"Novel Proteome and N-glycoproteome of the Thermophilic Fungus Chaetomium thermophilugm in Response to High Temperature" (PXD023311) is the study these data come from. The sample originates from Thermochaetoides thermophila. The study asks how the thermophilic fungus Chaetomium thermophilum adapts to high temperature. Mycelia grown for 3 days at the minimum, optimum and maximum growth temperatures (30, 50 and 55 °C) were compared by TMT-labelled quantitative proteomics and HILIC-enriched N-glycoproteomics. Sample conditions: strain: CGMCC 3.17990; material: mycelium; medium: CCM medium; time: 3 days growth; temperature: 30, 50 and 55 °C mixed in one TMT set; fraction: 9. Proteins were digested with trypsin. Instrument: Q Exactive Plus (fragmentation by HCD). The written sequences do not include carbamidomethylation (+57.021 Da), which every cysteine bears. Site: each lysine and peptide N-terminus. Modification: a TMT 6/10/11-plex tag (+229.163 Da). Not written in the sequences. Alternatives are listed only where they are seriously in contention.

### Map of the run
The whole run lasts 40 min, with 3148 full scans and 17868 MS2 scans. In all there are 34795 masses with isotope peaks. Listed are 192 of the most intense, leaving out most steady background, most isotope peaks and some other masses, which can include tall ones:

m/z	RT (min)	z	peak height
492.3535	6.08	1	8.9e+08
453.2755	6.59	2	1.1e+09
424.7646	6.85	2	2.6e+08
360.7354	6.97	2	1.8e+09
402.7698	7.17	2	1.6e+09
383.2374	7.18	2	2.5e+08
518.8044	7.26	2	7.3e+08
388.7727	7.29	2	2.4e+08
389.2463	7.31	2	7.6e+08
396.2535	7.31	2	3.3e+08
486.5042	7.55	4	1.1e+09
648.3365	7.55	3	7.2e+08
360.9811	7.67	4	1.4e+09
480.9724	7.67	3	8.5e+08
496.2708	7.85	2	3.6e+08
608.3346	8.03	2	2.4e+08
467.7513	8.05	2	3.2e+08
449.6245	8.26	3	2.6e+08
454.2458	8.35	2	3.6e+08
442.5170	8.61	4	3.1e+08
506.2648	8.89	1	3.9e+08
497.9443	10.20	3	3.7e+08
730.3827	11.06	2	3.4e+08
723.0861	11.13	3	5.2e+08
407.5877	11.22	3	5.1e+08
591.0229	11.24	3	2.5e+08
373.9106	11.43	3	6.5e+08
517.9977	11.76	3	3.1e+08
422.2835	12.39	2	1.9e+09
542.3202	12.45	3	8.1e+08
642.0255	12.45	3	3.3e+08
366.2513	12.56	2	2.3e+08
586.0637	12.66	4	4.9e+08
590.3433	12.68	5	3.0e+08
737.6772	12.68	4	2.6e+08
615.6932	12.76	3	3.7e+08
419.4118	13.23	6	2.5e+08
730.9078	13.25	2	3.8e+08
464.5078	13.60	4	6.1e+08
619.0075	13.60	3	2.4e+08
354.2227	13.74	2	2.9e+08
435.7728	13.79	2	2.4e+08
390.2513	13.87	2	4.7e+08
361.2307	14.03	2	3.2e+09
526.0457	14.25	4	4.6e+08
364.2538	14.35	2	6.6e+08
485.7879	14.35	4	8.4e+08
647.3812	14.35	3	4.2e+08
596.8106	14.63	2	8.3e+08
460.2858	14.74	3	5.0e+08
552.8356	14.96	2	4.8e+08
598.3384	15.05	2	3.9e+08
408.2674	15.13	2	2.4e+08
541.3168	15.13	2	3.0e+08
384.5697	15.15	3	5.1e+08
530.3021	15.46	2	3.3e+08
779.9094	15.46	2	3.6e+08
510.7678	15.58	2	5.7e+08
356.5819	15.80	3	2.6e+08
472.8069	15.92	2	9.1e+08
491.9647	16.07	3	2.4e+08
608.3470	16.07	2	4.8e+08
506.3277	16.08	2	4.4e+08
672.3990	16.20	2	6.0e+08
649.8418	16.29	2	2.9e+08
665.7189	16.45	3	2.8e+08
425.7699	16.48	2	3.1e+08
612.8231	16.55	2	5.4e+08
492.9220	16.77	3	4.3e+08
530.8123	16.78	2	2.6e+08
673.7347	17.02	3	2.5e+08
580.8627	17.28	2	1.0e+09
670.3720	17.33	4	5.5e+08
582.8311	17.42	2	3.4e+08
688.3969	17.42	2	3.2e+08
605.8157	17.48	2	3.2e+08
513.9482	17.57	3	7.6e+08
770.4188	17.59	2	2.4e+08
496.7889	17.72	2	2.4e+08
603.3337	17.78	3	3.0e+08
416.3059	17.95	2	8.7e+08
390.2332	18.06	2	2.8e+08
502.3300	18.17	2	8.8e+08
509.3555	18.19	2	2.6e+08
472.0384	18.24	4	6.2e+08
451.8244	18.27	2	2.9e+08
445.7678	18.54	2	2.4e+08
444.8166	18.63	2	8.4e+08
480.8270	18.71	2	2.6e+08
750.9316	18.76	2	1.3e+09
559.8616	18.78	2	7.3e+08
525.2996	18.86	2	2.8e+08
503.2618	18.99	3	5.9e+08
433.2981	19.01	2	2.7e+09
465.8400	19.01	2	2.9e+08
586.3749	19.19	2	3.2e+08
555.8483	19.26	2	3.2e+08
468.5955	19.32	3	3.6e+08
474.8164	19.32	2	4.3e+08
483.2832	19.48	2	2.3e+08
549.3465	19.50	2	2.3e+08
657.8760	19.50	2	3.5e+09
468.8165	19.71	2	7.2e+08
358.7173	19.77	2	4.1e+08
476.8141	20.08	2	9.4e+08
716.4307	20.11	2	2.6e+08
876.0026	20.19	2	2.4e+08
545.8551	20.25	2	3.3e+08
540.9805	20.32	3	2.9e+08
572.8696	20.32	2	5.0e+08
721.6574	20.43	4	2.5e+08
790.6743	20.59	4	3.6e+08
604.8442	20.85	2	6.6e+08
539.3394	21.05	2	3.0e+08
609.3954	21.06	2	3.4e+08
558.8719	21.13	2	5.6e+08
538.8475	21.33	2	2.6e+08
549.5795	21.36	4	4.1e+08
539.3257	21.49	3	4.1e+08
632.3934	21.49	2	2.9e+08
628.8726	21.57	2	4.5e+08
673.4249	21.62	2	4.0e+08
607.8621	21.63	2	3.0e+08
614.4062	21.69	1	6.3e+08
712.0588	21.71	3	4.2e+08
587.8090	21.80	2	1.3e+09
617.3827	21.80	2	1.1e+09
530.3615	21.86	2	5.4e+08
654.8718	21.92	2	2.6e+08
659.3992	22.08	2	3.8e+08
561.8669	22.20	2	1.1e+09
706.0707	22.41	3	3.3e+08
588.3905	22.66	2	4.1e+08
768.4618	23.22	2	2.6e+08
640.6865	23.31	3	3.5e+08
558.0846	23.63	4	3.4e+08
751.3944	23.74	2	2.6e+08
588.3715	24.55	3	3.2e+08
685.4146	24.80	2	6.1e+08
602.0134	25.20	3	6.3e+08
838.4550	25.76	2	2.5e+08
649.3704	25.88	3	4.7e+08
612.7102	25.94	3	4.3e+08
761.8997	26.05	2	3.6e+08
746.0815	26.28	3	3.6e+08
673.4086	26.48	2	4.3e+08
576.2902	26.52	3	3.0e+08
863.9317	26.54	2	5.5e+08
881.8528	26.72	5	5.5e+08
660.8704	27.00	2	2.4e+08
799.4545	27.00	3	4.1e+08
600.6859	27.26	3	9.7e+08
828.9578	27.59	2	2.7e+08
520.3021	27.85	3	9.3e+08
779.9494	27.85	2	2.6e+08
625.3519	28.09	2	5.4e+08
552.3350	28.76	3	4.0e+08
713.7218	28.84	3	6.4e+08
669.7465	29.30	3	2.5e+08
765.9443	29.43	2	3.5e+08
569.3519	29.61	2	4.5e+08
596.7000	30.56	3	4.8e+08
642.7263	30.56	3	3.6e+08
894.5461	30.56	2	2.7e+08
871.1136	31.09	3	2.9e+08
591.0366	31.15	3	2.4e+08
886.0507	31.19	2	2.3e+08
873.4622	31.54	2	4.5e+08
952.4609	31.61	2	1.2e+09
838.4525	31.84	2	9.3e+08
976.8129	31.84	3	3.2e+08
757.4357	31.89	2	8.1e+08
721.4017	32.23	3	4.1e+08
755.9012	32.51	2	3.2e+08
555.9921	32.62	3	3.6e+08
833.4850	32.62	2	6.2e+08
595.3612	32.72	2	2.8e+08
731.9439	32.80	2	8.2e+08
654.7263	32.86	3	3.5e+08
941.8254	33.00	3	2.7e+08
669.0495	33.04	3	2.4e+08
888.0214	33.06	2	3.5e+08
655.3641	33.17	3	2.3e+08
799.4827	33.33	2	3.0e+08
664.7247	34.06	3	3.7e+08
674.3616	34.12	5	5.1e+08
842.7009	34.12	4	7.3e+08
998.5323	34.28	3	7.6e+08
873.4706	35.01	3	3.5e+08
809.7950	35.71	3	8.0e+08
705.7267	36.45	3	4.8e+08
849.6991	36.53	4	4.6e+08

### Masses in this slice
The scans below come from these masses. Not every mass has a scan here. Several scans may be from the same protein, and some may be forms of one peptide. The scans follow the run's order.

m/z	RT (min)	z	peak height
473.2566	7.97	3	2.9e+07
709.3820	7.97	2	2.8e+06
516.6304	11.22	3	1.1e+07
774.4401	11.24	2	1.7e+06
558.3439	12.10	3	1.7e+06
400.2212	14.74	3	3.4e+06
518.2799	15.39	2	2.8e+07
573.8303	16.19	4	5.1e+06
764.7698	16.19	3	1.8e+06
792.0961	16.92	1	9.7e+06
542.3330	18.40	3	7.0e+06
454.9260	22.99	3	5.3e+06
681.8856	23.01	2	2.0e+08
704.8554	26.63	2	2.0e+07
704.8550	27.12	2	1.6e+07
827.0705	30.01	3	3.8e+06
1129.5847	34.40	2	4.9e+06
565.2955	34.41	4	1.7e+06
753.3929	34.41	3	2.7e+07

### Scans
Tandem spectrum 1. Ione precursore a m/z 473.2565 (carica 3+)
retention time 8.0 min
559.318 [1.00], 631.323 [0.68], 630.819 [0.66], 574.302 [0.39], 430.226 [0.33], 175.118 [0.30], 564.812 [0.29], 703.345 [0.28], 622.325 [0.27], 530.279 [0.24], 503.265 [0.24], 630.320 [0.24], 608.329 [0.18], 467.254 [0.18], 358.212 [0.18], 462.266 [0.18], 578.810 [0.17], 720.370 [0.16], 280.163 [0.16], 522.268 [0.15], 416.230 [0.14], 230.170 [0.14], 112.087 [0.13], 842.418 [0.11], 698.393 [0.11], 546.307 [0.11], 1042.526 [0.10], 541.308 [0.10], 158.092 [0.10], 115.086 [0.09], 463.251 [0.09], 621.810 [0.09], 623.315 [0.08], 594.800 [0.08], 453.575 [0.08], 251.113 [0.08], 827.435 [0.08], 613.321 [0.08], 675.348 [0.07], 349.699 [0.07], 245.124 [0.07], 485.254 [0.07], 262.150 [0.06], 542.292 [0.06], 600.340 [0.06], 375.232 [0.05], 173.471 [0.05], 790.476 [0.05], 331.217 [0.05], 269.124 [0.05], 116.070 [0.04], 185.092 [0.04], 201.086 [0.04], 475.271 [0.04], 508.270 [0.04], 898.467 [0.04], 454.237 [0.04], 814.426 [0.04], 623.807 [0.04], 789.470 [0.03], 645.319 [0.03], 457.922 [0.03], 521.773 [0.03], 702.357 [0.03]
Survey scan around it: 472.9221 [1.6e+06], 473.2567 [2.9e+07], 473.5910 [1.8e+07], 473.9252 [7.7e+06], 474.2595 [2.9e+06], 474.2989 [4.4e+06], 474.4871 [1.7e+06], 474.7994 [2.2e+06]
Plausible peptides:
- EGSAERPSLSR [99%]
Fragment assignments: {"y1": 175.12, "y2": 262.15, "y3": 375.23, "y4": 462.27, "y5": 559.32, "y5^2+": 280.16, "y6^2+": 358.21, "y10^2+": 530.28, "b2": 416.23, "b3": 503.27, "b4": 574.30, "b5": 703.35, "b6^2+": 430.23, "b8^2+": 522.27, "b9^2+": 578.81, "b10^2+": 622.33, "y1-NH3": 158.09, "y2-NH3": 245.12, "y5-H2O": 541.31, "y5-NH3": 542.29, "y6-NH3": 698.39, "y6-NH3^2+": 349.70, "y7-NH3": 827.44, "y8-NH3": 898.47, "y10-NH3": 1042.53, "b3-H2O": 485.25, "b6-NH3": 842.42, "b10-H2O^2+": 613.32, "a1": 331.22, "a3": 475.27, "a4": 546.31, "a5": 675.35, "precursor-H2O^3+": 467.25, "int. PS": 185.09, "int. AE": 201.09, "int. AERP": 454.24, "immonium R-NH3": 112.09, "intact tag": 230.17}

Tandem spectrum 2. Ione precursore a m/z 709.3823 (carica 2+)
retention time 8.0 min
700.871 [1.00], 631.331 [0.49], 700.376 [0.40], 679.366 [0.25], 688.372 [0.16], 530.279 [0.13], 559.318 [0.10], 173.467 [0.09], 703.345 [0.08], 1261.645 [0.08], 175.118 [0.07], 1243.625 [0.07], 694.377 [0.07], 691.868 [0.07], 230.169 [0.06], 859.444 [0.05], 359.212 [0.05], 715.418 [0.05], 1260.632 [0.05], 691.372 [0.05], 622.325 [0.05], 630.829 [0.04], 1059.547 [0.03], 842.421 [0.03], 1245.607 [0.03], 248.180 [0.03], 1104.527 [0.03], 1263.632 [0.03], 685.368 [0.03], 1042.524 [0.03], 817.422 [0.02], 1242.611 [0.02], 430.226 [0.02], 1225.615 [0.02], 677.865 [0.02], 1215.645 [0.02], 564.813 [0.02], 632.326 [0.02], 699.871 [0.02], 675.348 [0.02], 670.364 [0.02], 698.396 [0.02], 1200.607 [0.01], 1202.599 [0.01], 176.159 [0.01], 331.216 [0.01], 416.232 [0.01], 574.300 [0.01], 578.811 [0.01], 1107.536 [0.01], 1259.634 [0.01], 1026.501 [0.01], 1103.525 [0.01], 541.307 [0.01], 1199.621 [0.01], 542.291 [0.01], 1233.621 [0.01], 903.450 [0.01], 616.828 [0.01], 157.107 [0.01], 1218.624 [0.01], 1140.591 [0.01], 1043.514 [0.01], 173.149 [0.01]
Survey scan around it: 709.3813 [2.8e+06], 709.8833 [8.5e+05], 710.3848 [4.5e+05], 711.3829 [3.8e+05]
Same neutral mass as scan 1, in a different charge state and at about the same time. Shared peaks include that scan's b4, b5, b6^2+, b9^2+, b10^2+, y1, y5 and y10^2+.
Plausible peptides:
- EGSAERPSLSR [99%]
Fragment assignments: {"y1": 175.12, "y5": 559.32, "y6": 715.42, "y10": 1059.55, "y10^2+": 530.28, "b1": 359.21, "b2": 416.23, "b4": 574.30, "b5": 703.35, "b6": 859.44, "b6^2+": 430.23, "b9^2+": 578.81, "b10^2+": 622.33, "y1-H2O": 157.11, "y5-H2O": 541.31, "y5-NH3": 542.29, "y6-NH3": 698.40, "y10-NH3": 1042.52, "b6-NH3": 842.42, "b8-NH3": 1026.50, "a1": 331.22, "a5": 675.35, "precursor-H2O^2+": 700.38, "precursor-NH3^2+": 700.87, "intact tag": 230.17}

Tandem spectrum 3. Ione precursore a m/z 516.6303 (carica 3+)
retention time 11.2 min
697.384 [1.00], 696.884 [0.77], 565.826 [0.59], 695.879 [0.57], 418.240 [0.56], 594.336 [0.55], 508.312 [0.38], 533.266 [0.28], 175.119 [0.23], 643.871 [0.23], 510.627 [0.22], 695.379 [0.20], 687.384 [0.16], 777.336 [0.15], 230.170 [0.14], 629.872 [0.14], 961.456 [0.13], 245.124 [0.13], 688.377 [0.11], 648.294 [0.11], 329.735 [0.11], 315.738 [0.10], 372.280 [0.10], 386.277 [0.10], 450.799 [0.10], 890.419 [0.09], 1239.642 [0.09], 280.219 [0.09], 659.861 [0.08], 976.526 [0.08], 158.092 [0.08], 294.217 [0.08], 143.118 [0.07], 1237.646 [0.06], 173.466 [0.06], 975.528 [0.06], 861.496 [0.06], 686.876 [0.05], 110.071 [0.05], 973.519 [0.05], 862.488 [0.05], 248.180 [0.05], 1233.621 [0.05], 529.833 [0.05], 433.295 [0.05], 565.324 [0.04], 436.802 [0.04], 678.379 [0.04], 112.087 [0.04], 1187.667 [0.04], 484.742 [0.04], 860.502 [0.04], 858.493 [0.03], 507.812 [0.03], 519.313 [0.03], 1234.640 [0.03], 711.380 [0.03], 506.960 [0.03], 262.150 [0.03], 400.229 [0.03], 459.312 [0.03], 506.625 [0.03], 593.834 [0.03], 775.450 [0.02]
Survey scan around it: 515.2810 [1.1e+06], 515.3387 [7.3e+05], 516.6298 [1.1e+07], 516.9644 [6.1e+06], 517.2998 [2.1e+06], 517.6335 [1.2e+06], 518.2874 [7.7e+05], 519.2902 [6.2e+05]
Plausible peptides:
- KALEDDGVSR [99%]
Fragment assignments: {"y1": 175.12, "y2": 262.15, "y4": 418.24, "y5": 533.27, "y6": 648.29, "y7": 777.34, "y8": 890.42, "y9": 961.46, "b1^2+": 294.22, "b2^2+": 329.74, "b3^2+": 386.28, "b4^2+": 450.80, "b5^2+": 508.31, "b6^2+": 565.83, "b7": 1187.67, "b7^2+": 594.34, "b8^2+": 643.87, "b9^2+": 687.38, "y1-NH3": 158.09, "y2-NH3": 245.12, "y4-H2O": 400.23, "b9-H2O^2+": 678.38, "precursor-H2O^3+": 510.63, "immonium R-NH3": 112.09, "intact tag": 230.17}

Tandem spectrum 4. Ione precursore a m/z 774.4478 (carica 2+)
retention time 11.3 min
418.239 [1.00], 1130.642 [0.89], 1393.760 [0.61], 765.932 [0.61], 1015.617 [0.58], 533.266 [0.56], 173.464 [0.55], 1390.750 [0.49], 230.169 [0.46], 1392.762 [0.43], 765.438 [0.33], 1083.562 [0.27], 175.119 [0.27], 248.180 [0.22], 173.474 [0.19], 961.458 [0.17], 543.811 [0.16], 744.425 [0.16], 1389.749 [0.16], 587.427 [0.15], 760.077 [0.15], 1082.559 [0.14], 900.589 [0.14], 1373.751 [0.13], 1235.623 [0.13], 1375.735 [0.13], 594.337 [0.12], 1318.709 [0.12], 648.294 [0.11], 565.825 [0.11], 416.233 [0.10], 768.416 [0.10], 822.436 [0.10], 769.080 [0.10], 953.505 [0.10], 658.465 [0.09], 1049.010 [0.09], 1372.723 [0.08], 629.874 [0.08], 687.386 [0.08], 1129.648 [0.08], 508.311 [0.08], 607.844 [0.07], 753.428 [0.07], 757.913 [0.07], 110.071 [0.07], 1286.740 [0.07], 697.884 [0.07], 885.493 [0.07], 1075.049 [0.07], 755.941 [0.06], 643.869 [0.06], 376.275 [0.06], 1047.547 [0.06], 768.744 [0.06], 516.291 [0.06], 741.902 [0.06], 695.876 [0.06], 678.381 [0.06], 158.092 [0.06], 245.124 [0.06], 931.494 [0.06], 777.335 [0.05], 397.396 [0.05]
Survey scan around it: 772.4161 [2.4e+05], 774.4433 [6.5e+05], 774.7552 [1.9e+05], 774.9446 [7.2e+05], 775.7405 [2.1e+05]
The same neutral mass as scan 3, in a different charge state and at about the same time. Shared peaks include that scan's b8^2+, b9^2+, y1, y4, y5, y6, y7 and y9.
Plausible peptides:
- KALEDDGVSR [90%]
Fragment assignments: {"y1": 175.12, "y4": 418.24, "y5": 533.27, "y6": 648.29, "y7": 777.34, "y9": 961.46, "b1": 587.43, "b2": 658.47, "b4": 900.59, "b5": 1015.62, "b5^2+": 508.31, "b6": 1130.64, "b6^2+": 565.83, "b7^2+": 594.34, "b8": 1286.74, "b8^2+": 643.87, "b9^2+": 687.39, "y1-NH3": 158.09, "y2-NH3": 245.12, "b9-H2O^2+": 678.38, "precursor-H2O^2+": 765.44, "precursor-NH3^2+": 765.93, "intact tag": 230.17}

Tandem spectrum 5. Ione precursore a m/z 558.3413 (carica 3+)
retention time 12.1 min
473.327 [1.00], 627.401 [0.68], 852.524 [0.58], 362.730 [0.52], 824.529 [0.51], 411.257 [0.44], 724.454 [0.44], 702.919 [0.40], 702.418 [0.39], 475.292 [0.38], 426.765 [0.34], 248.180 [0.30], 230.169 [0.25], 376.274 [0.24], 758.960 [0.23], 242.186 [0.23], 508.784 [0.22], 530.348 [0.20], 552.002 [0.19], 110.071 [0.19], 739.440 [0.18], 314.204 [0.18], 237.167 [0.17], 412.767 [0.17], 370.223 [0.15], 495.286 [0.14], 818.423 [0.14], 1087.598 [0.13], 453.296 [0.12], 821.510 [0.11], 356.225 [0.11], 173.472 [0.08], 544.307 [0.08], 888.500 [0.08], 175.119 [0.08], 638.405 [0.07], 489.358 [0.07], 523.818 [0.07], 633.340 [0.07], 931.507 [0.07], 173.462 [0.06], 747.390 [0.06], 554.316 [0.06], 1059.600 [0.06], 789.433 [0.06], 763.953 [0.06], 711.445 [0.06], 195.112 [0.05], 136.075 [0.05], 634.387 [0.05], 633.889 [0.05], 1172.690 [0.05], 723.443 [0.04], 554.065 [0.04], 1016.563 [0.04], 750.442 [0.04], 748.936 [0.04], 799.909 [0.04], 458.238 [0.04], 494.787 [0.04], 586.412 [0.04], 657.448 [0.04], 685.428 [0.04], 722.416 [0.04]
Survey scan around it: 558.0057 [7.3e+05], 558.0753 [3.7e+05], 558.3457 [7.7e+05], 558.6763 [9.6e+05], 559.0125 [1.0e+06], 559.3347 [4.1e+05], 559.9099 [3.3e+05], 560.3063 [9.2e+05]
Plausible peptides:
- RGPGAALPPPGPK [90%]
Fragment assignments: {"y1": 376.27, "y2": 473.33, "y2^2+": 237.17, "y3": 530.35, "y4": 627.40, "y4^2+": 314.20, "y5": 724.45, "y5^2+": 362.73, "y6": 821.51, "y6^2+": 411.26, "b6": 739.44, "b6^2+": 370.22, "b7": 852.52, "b7^2+": 426.77, "b8^2+": 475.29, "b9^2+": 523.82, "b6-NH3": 722.42, "a6": 711.45, "a7": 824.53, "int. PP": 195.11, "intact tag": 230.17}

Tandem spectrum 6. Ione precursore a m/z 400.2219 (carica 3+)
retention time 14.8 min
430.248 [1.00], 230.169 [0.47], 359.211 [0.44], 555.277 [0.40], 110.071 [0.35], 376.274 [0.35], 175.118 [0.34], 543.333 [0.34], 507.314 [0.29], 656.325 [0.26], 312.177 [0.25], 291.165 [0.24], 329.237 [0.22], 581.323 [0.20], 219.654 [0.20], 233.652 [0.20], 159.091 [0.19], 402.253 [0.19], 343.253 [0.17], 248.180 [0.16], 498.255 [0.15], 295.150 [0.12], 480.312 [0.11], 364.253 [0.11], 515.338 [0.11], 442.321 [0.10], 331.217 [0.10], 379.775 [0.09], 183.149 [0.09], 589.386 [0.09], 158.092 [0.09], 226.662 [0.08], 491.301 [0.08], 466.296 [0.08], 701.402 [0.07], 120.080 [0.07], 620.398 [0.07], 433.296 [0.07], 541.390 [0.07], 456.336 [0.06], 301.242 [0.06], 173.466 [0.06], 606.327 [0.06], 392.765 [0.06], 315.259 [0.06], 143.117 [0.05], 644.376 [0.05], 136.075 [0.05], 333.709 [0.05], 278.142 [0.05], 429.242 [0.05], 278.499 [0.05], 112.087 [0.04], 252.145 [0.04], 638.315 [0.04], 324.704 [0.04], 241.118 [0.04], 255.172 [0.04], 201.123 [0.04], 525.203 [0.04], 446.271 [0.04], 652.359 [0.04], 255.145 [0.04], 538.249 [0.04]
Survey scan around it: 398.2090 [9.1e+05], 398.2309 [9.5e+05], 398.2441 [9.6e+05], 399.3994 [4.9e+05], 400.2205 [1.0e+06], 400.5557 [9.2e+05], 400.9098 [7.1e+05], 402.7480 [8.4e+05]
Plausible peptides:
- EALTGWHR [99%]
Fragment assignments: {"y1": 175.12, "y2": 312.18, "y3": 498.26, "y4": 555.28, "y4^2+": 278.14, "y5": 656.33, "b1": 359.21, "b2": 430.25, "b3": 543.33, "b4": 644.38, "b5": 701.40, "y1-NH3": 158.09, "y2-NH3": 295.15, "y3-NH3^2+": 241.12, "y4-NH3": 538.25, "y5-H2O": 638.32, "a1": 331.22, "a2": 402.25, "a3": 515.34, "immonium H": 110.07, "immonium R-NH3": 112.09, "immonium W": 159.09, "intact tag": 230.17}

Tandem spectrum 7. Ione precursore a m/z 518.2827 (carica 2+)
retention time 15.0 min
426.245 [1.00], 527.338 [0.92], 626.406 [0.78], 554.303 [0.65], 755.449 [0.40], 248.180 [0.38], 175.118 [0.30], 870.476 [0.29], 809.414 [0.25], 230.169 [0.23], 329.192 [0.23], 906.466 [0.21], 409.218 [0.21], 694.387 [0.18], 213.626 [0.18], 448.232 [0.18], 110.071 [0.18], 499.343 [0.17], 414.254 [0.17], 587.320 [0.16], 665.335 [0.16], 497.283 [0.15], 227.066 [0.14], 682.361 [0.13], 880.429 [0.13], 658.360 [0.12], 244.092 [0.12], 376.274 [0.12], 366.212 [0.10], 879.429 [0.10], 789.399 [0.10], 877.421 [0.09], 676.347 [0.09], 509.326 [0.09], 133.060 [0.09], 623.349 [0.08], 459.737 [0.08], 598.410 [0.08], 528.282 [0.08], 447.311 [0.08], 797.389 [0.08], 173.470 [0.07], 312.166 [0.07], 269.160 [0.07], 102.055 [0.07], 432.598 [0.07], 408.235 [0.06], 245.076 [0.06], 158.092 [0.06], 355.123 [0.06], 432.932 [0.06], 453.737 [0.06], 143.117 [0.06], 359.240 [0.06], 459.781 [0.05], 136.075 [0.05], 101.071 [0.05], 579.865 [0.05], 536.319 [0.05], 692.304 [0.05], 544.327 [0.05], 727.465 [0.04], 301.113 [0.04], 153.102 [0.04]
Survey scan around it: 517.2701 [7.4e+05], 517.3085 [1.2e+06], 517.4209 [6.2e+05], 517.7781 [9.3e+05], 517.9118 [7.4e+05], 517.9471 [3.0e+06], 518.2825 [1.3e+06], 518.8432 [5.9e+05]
Plausible peptides:
- IEDAMAR picked at isotope +1 [80%]
Fragment assignments: {"y1": 175.12, "y4": 448.23, "y6": 692.30, "b3": 587.32, "b4": 658.36, "b5": 789.40, "y1-NH3": 158.09, "immonium E": 102.06, "intact tag": 230.17}

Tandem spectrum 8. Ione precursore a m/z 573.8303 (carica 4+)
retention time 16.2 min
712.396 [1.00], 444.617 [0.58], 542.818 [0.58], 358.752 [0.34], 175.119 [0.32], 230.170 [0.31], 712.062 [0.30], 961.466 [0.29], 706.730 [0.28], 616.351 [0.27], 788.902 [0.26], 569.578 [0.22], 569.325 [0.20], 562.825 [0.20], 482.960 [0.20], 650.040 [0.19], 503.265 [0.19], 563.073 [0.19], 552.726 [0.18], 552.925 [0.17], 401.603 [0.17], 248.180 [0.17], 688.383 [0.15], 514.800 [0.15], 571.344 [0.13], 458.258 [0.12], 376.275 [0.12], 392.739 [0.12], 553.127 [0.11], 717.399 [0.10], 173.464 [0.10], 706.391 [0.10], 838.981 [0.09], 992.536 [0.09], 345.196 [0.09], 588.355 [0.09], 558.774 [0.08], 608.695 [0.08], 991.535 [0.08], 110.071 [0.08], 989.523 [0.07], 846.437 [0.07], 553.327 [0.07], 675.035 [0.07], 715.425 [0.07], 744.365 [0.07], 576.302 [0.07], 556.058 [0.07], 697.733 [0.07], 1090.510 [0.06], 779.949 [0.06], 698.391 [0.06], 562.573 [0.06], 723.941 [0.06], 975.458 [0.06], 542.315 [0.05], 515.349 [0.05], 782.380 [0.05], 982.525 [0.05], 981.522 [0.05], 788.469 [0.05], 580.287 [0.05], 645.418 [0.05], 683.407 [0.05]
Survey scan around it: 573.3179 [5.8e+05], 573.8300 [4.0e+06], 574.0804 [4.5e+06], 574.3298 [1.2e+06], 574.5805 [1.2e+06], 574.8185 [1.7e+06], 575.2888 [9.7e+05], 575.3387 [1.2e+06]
Plausible peptides:
- DTGLTEDEKEALKR [99%]
Fragment assignments: {"y1": 175.12, "y4^2+": 358.75, "y6^3+": 401.60, "y7^3+": 444.62, "y8^2+": 723.94, "y8^3+": 482.96, "y10^2+": 838.98, "y13^3+": 650.04, "b1": 345.20, "b3": 503.27, "b4": 616.35, "b5": 717.40, "b6": 846.44, "b7": 961.47, "b8": 1090.51, "b10^2+": 788.90, "b13^3+": 706.73, "y2-NH3": 515.35, "y8-NH3^2+": 715.43, "y9-NH3^2+": 779.95, "a4": 588.36, "precursor-H2O^4+": 569.33, "precursor-NH3^4+": 569.58, "intact tag": 230.17}

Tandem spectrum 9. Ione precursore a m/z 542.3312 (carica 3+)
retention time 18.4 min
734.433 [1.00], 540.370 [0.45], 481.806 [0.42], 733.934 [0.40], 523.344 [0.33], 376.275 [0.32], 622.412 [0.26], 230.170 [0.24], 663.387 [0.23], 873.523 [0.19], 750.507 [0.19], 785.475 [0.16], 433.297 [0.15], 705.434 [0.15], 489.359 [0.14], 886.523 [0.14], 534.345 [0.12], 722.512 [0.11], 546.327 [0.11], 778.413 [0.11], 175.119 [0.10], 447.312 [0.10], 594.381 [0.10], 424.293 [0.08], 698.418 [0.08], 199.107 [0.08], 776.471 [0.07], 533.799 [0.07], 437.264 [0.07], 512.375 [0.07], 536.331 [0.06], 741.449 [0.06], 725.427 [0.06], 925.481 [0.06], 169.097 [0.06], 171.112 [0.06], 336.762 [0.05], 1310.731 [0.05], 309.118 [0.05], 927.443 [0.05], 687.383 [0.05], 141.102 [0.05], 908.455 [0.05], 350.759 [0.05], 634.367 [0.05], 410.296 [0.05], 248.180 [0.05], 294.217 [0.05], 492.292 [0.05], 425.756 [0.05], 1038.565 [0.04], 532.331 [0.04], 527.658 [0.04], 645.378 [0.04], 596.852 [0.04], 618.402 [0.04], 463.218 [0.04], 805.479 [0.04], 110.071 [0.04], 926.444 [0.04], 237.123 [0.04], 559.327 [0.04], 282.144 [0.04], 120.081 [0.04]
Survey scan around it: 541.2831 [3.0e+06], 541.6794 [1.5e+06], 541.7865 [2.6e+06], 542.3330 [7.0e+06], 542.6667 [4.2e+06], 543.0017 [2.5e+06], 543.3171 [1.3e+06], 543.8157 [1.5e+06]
Plausible peptides:
- KLFDETGK [99%]
Fragment assignments: {"y1": 376.28, "y2": 433.30, "y3": 534.35, "y4": 663.39, "y5": 778.41, "y6": 925.48, "y7": 1038.57, "b1^2+": 294.22, "b2^2+": 350.76, "b3^2+": 424.29, "b4^2+": 481.81, "b5^2+": 546.33, "b6^2+": 596.85, "y4-H2O": 645.38, "y6-NH3": 908.46, "precursor-H2O^3+": 536.33, "immonium F": 120.08, "intact tag": 230.17}

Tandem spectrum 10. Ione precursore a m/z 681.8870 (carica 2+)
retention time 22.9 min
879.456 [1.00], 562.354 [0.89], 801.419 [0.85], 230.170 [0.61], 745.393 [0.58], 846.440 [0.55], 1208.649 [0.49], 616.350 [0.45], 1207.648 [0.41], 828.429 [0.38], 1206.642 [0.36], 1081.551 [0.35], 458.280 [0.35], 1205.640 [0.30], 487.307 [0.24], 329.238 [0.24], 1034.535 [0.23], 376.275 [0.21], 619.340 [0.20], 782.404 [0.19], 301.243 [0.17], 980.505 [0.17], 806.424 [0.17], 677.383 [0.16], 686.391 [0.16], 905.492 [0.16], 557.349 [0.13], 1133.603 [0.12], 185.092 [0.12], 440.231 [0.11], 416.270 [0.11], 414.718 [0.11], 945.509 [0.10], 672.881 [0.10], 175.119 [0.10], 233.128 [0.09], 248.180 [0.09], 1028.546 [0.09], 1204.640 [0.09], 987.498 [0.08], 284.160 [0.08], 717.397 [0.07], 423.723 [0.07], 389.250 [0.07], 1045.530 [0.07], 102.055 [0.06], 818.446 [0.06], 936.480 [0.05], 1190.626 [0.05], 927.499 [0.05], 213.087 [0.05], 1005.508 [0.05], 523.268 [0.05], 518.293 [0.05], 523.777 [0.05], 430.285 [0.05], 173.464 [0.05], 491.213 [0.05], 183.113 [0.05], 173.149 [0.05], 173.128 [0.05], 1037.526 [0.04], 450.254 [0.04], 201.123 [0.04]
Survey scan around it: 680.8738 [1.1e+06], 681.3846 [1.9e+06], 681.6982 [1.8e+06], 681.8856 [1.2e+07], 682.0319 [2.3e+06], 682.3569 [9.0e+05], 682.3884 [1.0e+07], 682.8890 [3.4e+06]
Plausible peptides:
- VEVEDWK [99%]
Fragment assignments: {"y1": 376.28, "y2": 562.35, "y3": 677.38, "y4": 806.42, "y5": 905.49, "y6": 1034.54, "b1": 329.24, "b2": 458.28, "b3": 557.35, "b4": 686.39, "b5": 801.42, "b6": 987.50, "a1": 301.24, "a2": 430.29, "precursor-H2O^2+": 672.88, "immonium E": 102.06, "intact tag": 230.17}

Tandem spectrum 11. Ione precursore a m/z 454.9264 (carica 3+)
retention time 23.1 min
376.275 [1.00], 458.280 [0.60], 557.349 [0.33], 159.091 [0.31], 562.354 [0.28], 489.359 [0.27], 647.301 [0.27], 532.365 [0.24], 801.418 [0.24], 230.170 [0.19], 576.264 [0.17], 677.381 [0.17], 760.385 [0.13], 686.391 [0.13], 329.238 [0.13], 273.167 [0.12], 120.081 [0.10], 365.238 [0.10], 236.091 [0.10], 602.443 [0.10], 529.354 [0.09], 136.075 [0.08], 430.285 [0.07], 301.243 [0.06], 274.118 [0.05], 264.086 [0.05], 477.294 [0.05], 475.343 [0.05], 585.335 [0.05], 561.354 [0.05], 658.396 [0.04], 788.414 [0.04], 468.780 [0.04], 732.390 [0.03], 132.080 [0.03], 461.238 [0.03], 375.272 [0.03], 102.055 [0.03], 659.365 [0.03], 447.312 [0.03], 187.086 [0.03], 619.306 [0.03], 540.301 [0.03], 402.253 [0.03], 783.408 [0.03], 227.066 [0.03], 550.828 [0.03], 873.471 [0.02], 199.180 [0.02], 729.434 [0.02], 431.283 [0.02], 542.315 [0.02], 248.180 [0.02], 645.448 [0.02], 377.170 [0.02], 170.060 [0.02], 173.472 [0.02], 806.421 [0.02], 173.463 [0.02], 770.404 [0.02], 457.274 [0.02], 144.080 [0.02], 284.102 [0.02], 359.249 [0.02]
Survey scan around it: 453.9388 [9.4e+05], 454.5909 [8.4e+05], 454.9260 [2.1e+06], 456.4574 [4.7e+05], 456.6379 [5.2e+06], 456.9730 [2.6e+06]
Same neutral mass as scan 10, in a different charge state and at about the same time. Shared peaks include that scan's b2, b3, b4, b5, y1, y2, y3 and y4.
Plausible peptides:
- VEVEDWK [99%]
Fragment assignments: {"y1": 376.28, "y2": 562.35, "y3": 677.38, "y4": 806.42, "b1": 329.24, "b2": 458.28, "b3": 557.35, "b4": 686.39, "b5": 801.42, "y1-NH3": 359.25, "y2-NH3^2+": 273.17, "y3-H2O": 659.37, "y4-H2O": 788.41, "b5-H2O": 783.41, "a1": 301.24, "a2": 430.29, "a3": 529.35, "a4": 658.40, "immonium E": 102.06, "immonium W": 159.09, "intact tag": 230.17}

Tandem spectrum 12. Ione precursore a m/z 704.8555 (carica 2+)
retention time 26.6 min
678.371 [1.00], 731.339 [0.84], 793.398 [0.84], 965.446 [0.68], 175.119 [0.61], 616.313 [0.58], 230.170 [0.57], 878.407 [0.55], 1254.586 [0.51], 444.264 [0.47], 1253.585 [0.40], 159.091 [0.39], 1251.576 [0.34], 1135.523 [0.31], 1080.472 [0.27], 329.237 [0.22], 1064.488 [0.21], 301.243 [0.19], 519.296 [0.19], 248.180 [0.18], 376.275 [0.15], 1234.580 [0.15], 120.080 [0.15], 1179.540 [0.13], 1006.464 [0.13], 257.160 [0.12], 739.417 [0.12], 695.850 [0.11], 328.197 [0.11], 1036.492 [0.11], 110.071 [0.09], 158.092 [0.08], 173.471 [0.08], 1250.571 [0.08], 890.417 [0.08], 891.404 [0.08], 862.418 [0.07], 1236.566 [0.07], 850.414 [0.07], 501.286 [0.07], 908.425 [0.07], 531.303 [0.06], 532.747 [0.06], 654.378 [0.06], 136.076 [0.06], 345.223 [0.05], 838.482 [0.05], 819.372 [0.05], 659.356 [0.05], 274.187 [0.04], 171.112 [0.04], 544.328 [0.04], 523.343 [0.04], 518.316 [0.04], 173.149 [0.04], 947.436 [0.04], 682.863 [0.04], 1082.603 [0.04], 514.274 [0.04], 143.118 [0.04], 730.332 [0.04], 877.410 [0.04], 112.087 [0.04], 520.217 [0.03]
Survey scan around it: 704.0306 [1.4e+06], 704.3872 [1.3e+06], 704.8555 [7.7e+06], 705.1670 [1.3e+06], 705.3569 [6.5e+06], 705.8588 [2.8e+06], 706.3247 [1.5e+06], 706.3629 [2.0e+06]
Plausible peptides:
- VDGN(deam)DFWAVR [99%]
Fragment assignments: {"y1": 175.12, "y2": 274.19, "y3": 345.22, "y4": 531.30, "y5": 678.37, "y6": 793.40, "y7": 908.43, "y8": 965.45, "y9": 1080.47, "b1": 329.24, "b2": 444.26, "b3": 501.29, "b4": 616.31, "b5": 731.34, "b6": 878.41, "b7": 1064.49, "b8": 1135.52, "b9": 1234.58, "y1-NH3": 158.09, "y2-NH3": 257.16, "y3-NH3": 328.20, "y4-NH3": 514.27, "y7-H2O": 890.42, "y7-NH3": 891.40, "y8-H2O": 947.44, "a1": 301.24, "a6": 850.41, "a7": 1036.49, "precursor-H2O^2+": 695.85, "int. AV-CO": 143.12, "int. AV": 171.11, "int. DFWA": 520.22, "immonium R-NH3": 112.09, "immonium F": 120.08, "immonium W": 159.09, "intact tag": 230.17}

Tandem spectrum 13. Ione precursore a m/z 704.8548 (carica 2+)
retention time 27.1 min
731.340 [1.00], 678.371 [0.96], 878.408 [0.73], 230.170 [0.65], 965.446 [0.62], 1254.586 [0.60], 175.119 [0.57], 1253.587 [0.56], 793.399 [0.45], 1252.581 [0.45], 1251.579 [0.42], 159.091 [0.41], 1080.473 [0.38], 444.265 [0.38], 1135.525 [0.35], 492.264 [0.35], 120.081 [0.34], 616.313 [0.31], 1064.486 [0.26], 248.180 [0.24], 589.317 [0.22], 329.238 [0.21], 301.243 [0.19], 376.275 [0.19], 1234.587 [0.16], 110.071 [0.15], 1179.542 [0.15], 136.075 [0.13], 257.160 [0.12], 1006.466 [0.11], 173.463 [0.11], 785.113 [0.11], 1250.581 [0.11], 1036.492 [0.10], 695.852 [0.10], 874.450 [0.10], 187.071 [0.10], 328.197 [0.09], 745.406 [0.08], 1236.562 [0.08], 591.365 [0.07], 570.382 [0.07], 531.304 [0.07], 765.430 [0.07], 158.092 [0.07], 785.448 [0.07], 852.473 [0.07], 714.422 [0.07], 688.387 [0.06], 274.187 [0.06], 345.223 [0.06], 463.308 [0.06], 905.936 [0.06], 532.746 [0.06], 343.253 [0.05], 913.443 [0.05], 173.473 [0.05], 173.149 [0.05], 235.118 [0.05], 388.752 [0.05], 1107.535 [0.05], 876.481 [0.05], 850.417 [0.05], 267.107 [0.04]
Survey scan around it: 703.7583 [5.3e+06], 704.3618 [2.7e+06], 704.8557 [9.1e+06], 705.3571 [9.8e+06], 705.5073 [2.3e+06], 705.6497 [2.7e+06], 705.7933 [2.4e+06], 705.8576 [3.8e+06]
The same precursor as scan 12. The peaks in common include scan 12's y1, y2, y3, y4, y5, y6, y8 and y9.
Plausible peptides:
- VDGN(deam)DFWAVR [99%]
Fragment assignments: {"y1": 175.12, "y2": 274.19, "y3": 345.22, "y4": 531.30, "y5": 678.37, "y6": 793.40, "y8": 965.45, "y9": 1080.47, "b1": 329.24, "b2": 444.27, "b4": 616.31, "b5": 731.34, "b6": 878.41, "b7": 1064.49, "b8": 1135.53, "b9": 1234.59, "y1-NH3": 158.09, "y2-NH3": 257.16, "y3-NH3": 328.20, "a1": 301.24, "a6": 850.42, "a7": 1036.49, "a8": 1107.54, "precursor-H2O^2+": 695.85, "immonium F": 120.08, "immonium W": 159.09, "intact tag": 230.17}

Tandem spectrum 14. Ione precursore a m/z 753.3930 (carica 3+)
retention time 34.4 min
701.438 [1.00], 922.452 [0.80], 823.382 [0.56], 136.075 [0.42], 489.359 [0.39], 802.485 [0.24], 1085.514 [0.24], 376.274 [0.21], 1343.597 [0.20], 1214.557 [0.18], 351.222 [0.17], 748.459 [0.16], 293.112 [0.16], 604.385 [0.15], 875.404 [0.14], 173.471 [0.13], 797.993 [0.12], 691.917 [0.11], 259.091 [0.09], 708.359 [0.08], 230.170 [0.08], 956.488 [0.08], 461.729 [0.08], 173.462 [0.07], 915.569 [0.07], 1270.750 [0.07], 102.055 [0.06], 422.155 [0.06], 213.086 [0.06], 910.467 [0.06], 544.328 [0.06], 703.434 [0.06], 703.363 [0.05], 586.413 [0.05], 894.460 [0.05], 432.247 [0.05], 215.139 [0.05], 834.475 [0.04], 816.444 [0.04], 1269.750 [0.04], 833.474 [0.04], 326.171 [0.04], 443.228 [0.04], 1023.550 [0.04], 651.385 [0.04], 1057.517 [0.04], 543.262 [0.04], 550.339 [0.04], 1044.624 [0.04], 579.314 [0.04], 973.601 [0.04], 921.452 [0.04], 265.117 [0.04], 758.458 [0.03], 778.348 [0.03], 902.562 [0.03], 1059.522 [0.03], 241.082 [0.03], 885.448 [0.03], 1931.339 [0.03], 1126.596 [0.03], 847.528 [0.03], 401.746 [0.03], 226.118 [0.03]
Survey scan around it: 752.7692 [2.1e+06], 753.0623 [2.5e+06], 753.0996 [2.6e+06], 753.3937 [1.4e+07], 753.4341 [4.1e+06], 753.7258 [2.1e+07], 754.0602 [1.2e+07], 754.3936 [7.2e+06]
Plausible peptides:
- AMFEDVYEELTPDLK [99%]
Fragment assignments: {"y1": 376.27, "y2": 489.36, "y3": 604.39, "y4": 701.44, "y4^2+": 351.22, "y5": 802.49, "y5^2+": 401.75, "y6": 915.57, "b2": 432.25, "b3": 579.31, "b4": 708.36, "b5": 823.38, "b6": 922.45, "b7": 1085.51, "b8": 1214.56, "b9": 1343.60, "a6": 894.46, "a7": 1057.52, "int. PD": 213.09, "int. LT": 215.14, "int. EE-H2O": 241.08, "int. EE": 259.09, "int. YE-CO": 265.12, "int. YE": 293.11, "int. PDL": 326.17, "int. YEE": 422.16, "immonium E": 102.06, "immonium Y": 136.08, "intact tag": 230.17}

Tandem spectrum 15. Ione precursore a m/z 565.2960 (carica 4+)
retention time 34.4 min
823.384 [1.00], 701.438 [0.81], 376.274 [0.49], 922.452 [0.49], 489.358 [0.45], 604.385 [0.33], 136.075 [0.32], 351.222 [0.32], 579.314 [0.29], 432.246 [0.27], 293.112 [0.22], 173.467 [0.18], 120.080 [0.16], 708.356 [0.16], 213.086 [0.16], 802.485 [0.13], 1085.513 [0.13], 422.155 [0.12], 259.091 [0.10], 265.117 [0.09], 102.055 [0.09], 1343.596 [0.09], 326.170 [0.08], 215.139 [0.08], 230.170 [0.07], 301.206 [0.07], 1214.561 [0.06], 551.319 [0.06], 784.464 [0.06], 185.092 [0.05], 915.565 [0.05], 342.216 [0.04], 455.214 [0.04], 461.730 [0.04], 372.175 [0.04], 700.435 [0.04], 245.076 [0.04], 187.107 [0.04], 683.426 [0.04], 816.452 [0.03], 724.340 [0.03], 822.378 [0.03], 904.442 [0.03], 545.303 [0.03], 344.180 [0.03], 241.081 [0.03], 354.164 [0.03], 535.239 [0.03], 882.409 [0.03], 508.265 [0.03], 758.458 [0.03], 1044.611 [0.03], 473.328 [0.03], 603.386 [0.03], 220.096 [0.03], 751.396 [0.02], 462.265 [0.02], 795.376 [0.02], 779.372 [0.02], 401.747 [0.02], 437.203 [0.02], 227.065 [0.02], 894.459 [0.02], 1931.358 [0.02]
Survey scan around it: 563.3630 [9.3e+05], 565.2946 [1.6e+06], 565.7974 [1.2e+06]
Same neutral mass as scan 14, in a different charge state and at about the same time. Recurring here: scan 14's y1, y2, y3, y4, y4^2+, y5, y5^2+ and y6.
Plausible peptides:
- AMFEDVYEELTPDLK [99%]
Fragment assignments: {"y1": 376.27, "y2": 489.36, "y3": 604.39, "y4": 701.44, "y4^2+": 351.22, "y5": 802.49, "y5^2+": 401.75, "y6": 915.57, "y7": 1044.61, "b1": 301.21, "b2": 432.25, "b3": 579.31, "b4": 708.36, "b5": 823.38, "b6": 922.45, "b7": 1085.51, "b8": 1214.56, "b9": 1343.60, "y4-H2O": 683.43, "y4-H2O^2+": 342.22, "b6-H2O": 904.44, "a3": 551.32, "a6": 894.46, "int. PD-CO": 185.09, "int. PD": 213.09, "int. LT": 215.14, "int. ED-H2O": 227.07, "int. EE-H2O": 241.08, "int. ED": 245.08, "int. EE": 259.09, "int. YE-CO": 265.12, "int. YE": 293.11, "int. PDL": 326.17, "int. ELT": 344.18, "int. EEL-H2O": 354.16, "int. EEL": 372.18, "int. YEE": 422.16, "int. YEEL": 535.24, "immonium E": 102.06, "immonium F": 120.08, "immonium Y": 136.08, "intact tag": 230.17}

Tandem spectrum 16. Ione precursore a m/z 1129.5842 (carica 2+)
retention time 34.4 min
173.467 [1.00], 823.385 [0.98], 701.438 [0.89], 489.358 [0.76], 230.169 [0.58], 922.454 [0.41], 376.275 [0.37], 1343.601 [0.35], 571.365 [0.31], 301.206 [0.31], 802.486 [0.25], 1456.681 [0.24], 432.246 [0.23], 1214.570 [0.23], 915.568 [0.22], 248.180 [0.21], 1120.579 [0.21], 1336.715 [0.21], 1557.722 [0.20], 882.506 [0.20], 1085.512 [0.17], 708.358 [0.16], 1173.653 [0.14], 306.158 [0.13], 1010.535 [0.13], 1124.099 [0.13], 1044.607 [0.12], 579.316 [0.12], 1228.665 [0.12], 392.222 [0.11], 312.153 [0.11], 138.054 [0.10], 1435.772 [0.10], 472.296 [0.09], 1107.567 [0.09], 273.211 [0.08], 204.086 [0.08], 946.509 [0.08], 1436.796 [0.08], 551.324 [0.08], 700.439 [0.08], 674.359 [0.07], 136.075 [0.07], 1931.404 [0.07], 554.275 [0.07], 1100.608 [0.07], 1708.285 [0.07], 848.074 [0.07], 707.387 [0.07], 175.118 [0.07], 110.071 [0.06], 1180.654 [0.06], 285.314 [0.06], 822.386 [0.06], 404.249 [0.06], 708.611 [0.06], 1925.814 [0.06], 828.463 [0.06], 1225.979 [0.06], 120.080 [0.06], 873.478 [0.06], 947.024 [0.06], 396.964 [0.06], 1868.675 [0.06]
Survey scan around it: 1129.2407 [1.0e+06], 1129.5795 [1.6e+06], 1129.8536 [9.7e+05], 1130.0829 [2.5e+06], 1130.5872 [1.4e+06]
The same neutral mass as scan 15, in a different charge state and at about the same time. The peaks in common include that scan's b8, b9, y1, y2, y4, y5, y6 and y7.
Plausible peptides:
- AMFEDVYEELTPDLK [99%]
Fragment assignments: {"y1": 376.28, "y2": 489.36, "y4": 701.44, "y5": 802.49, "y6": 915.57, "y7": 1044.61, "y8": 1173.65, "y9": 1336.72, "y10": 1435.77, "b1": 301.21, "b2": 432.25, "b3": 579.32, "b4": 708.36, "b5": 823.39, "b6": 922.45, "b7": 1085.51, "b8": 1214.57, "b9": 1343.60, "b10": 1456.68, "b11": 1557.72, "a1": 273.21, "a2": 404.25, "a3": 551.32, "precursor-H2O^2+": 1120.58, "immonium F": 120.08, "immonium Y": 136.08, "intact tag": 230.17}

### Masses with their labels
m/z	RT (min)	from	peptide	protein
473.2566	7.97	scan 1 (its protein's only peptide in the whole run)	EGSAERPSLSR	Zn(2)-C6 fungal-type domain-containing protein (G0SD53) (rests on one peptide)
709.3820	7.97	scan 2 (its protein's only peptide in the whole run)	EGSAERPSLSR	Zn(2)-C6 fungal-type domain-containing protein (G0SD53) (rests on one peptide)
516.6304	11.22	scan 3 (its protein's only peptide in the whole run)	KALEDDGVSR	3-hydroxy-3-methylglutaryl coenzyme A reductase (G0SBZ0) (rests on one peptide)
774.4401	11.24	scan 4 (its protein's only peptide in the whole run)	KALEDDGVSR	3-hydroxy-3-methylglutaryl coenzyme A reductase (G0SBZ0) (rests on one peptide)
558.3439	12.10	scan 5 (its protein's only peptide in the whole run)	RGPGAALPPPGPK	Putative pre-mRNA splicing protein (G0RYD8) (rests on one peptide)
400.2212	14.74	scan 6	EALTGWHR	J domain-containing protein (G0SGB3)
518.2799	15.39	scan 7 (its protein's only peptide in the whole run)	IEDAMAR picked at isotope +1 (uncertain)	DnaJ homologue subfamily C member 28 conserved domain-containing protein (G0RYZ4), if the peptide is right (rests on one peptide)
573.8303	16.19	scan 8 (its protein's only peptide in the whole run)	DTGLTEDEKEALKR	DnaJ homologue subfamily C member 28 conserved domain-containing protein (G0RYZ4) (rests on one peptide)
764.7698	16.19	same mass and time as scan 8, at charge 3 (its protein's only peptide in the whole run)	DTGLTEDEKEALKR	DnaJ homologue subfamily C member 28 conserved domain-containing protein (G0RYZ4) (rests on one peptide)
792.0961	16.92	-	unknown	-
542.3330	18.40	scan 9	KLFDETGK	J domain-containing protein (G0SGB3)
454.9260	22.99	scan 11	VEVEDWK	2-oxoisovalerate dehydrogenase subunit alpha (G0S8V2)
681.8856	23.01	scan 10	VEVEDWK	2-oxoisovalerate dehydrogenase subunit alpha (G0S8V2)
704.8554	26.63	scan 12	VDGN(deam)DFWAVR	2-oxoisovalerate dehydrogenase subunit alpha (G0S8V2)
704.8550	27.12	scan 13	VDGN(deam)DFWAVR	2-oxoisovalerate dehydrogenase subunit alpha (G0S8V2)
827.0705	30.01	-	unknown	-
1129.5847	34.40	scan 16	AMFEDVYEELTPDLK	2-oxoisovalerate dehydrogenase subunit alpha (G0S8V2)
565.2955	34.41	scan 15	AMFEDVYEELTPDLK	2-oxoisovalerate dehydrogenase subunit alpha (G0S8V2)
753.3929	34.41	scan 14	AMFEDVYEELTPDLK	2-oxoisovalerate dehydrogenase subunit alpha (G0S8V2)

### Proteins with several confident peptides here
- Scans 6 and 9: 2 peptides of J domain-containing protein (CTHT_0065710, G0SGB3, Chaetomium thermophilum). These scans cover residues 223-230 and 297-304 of its 374 residues.
- Scans 10, 11, 12, 13, 14, 15 and 16: 3 peptides of 2-oxoisovalerate dehydrogenase subunit alpha (CTHT_0043530, G0S8V2, Chaetomium thermophilum). These scans cover residues 309-318, 361-367 and 419-433 of its 508 residues.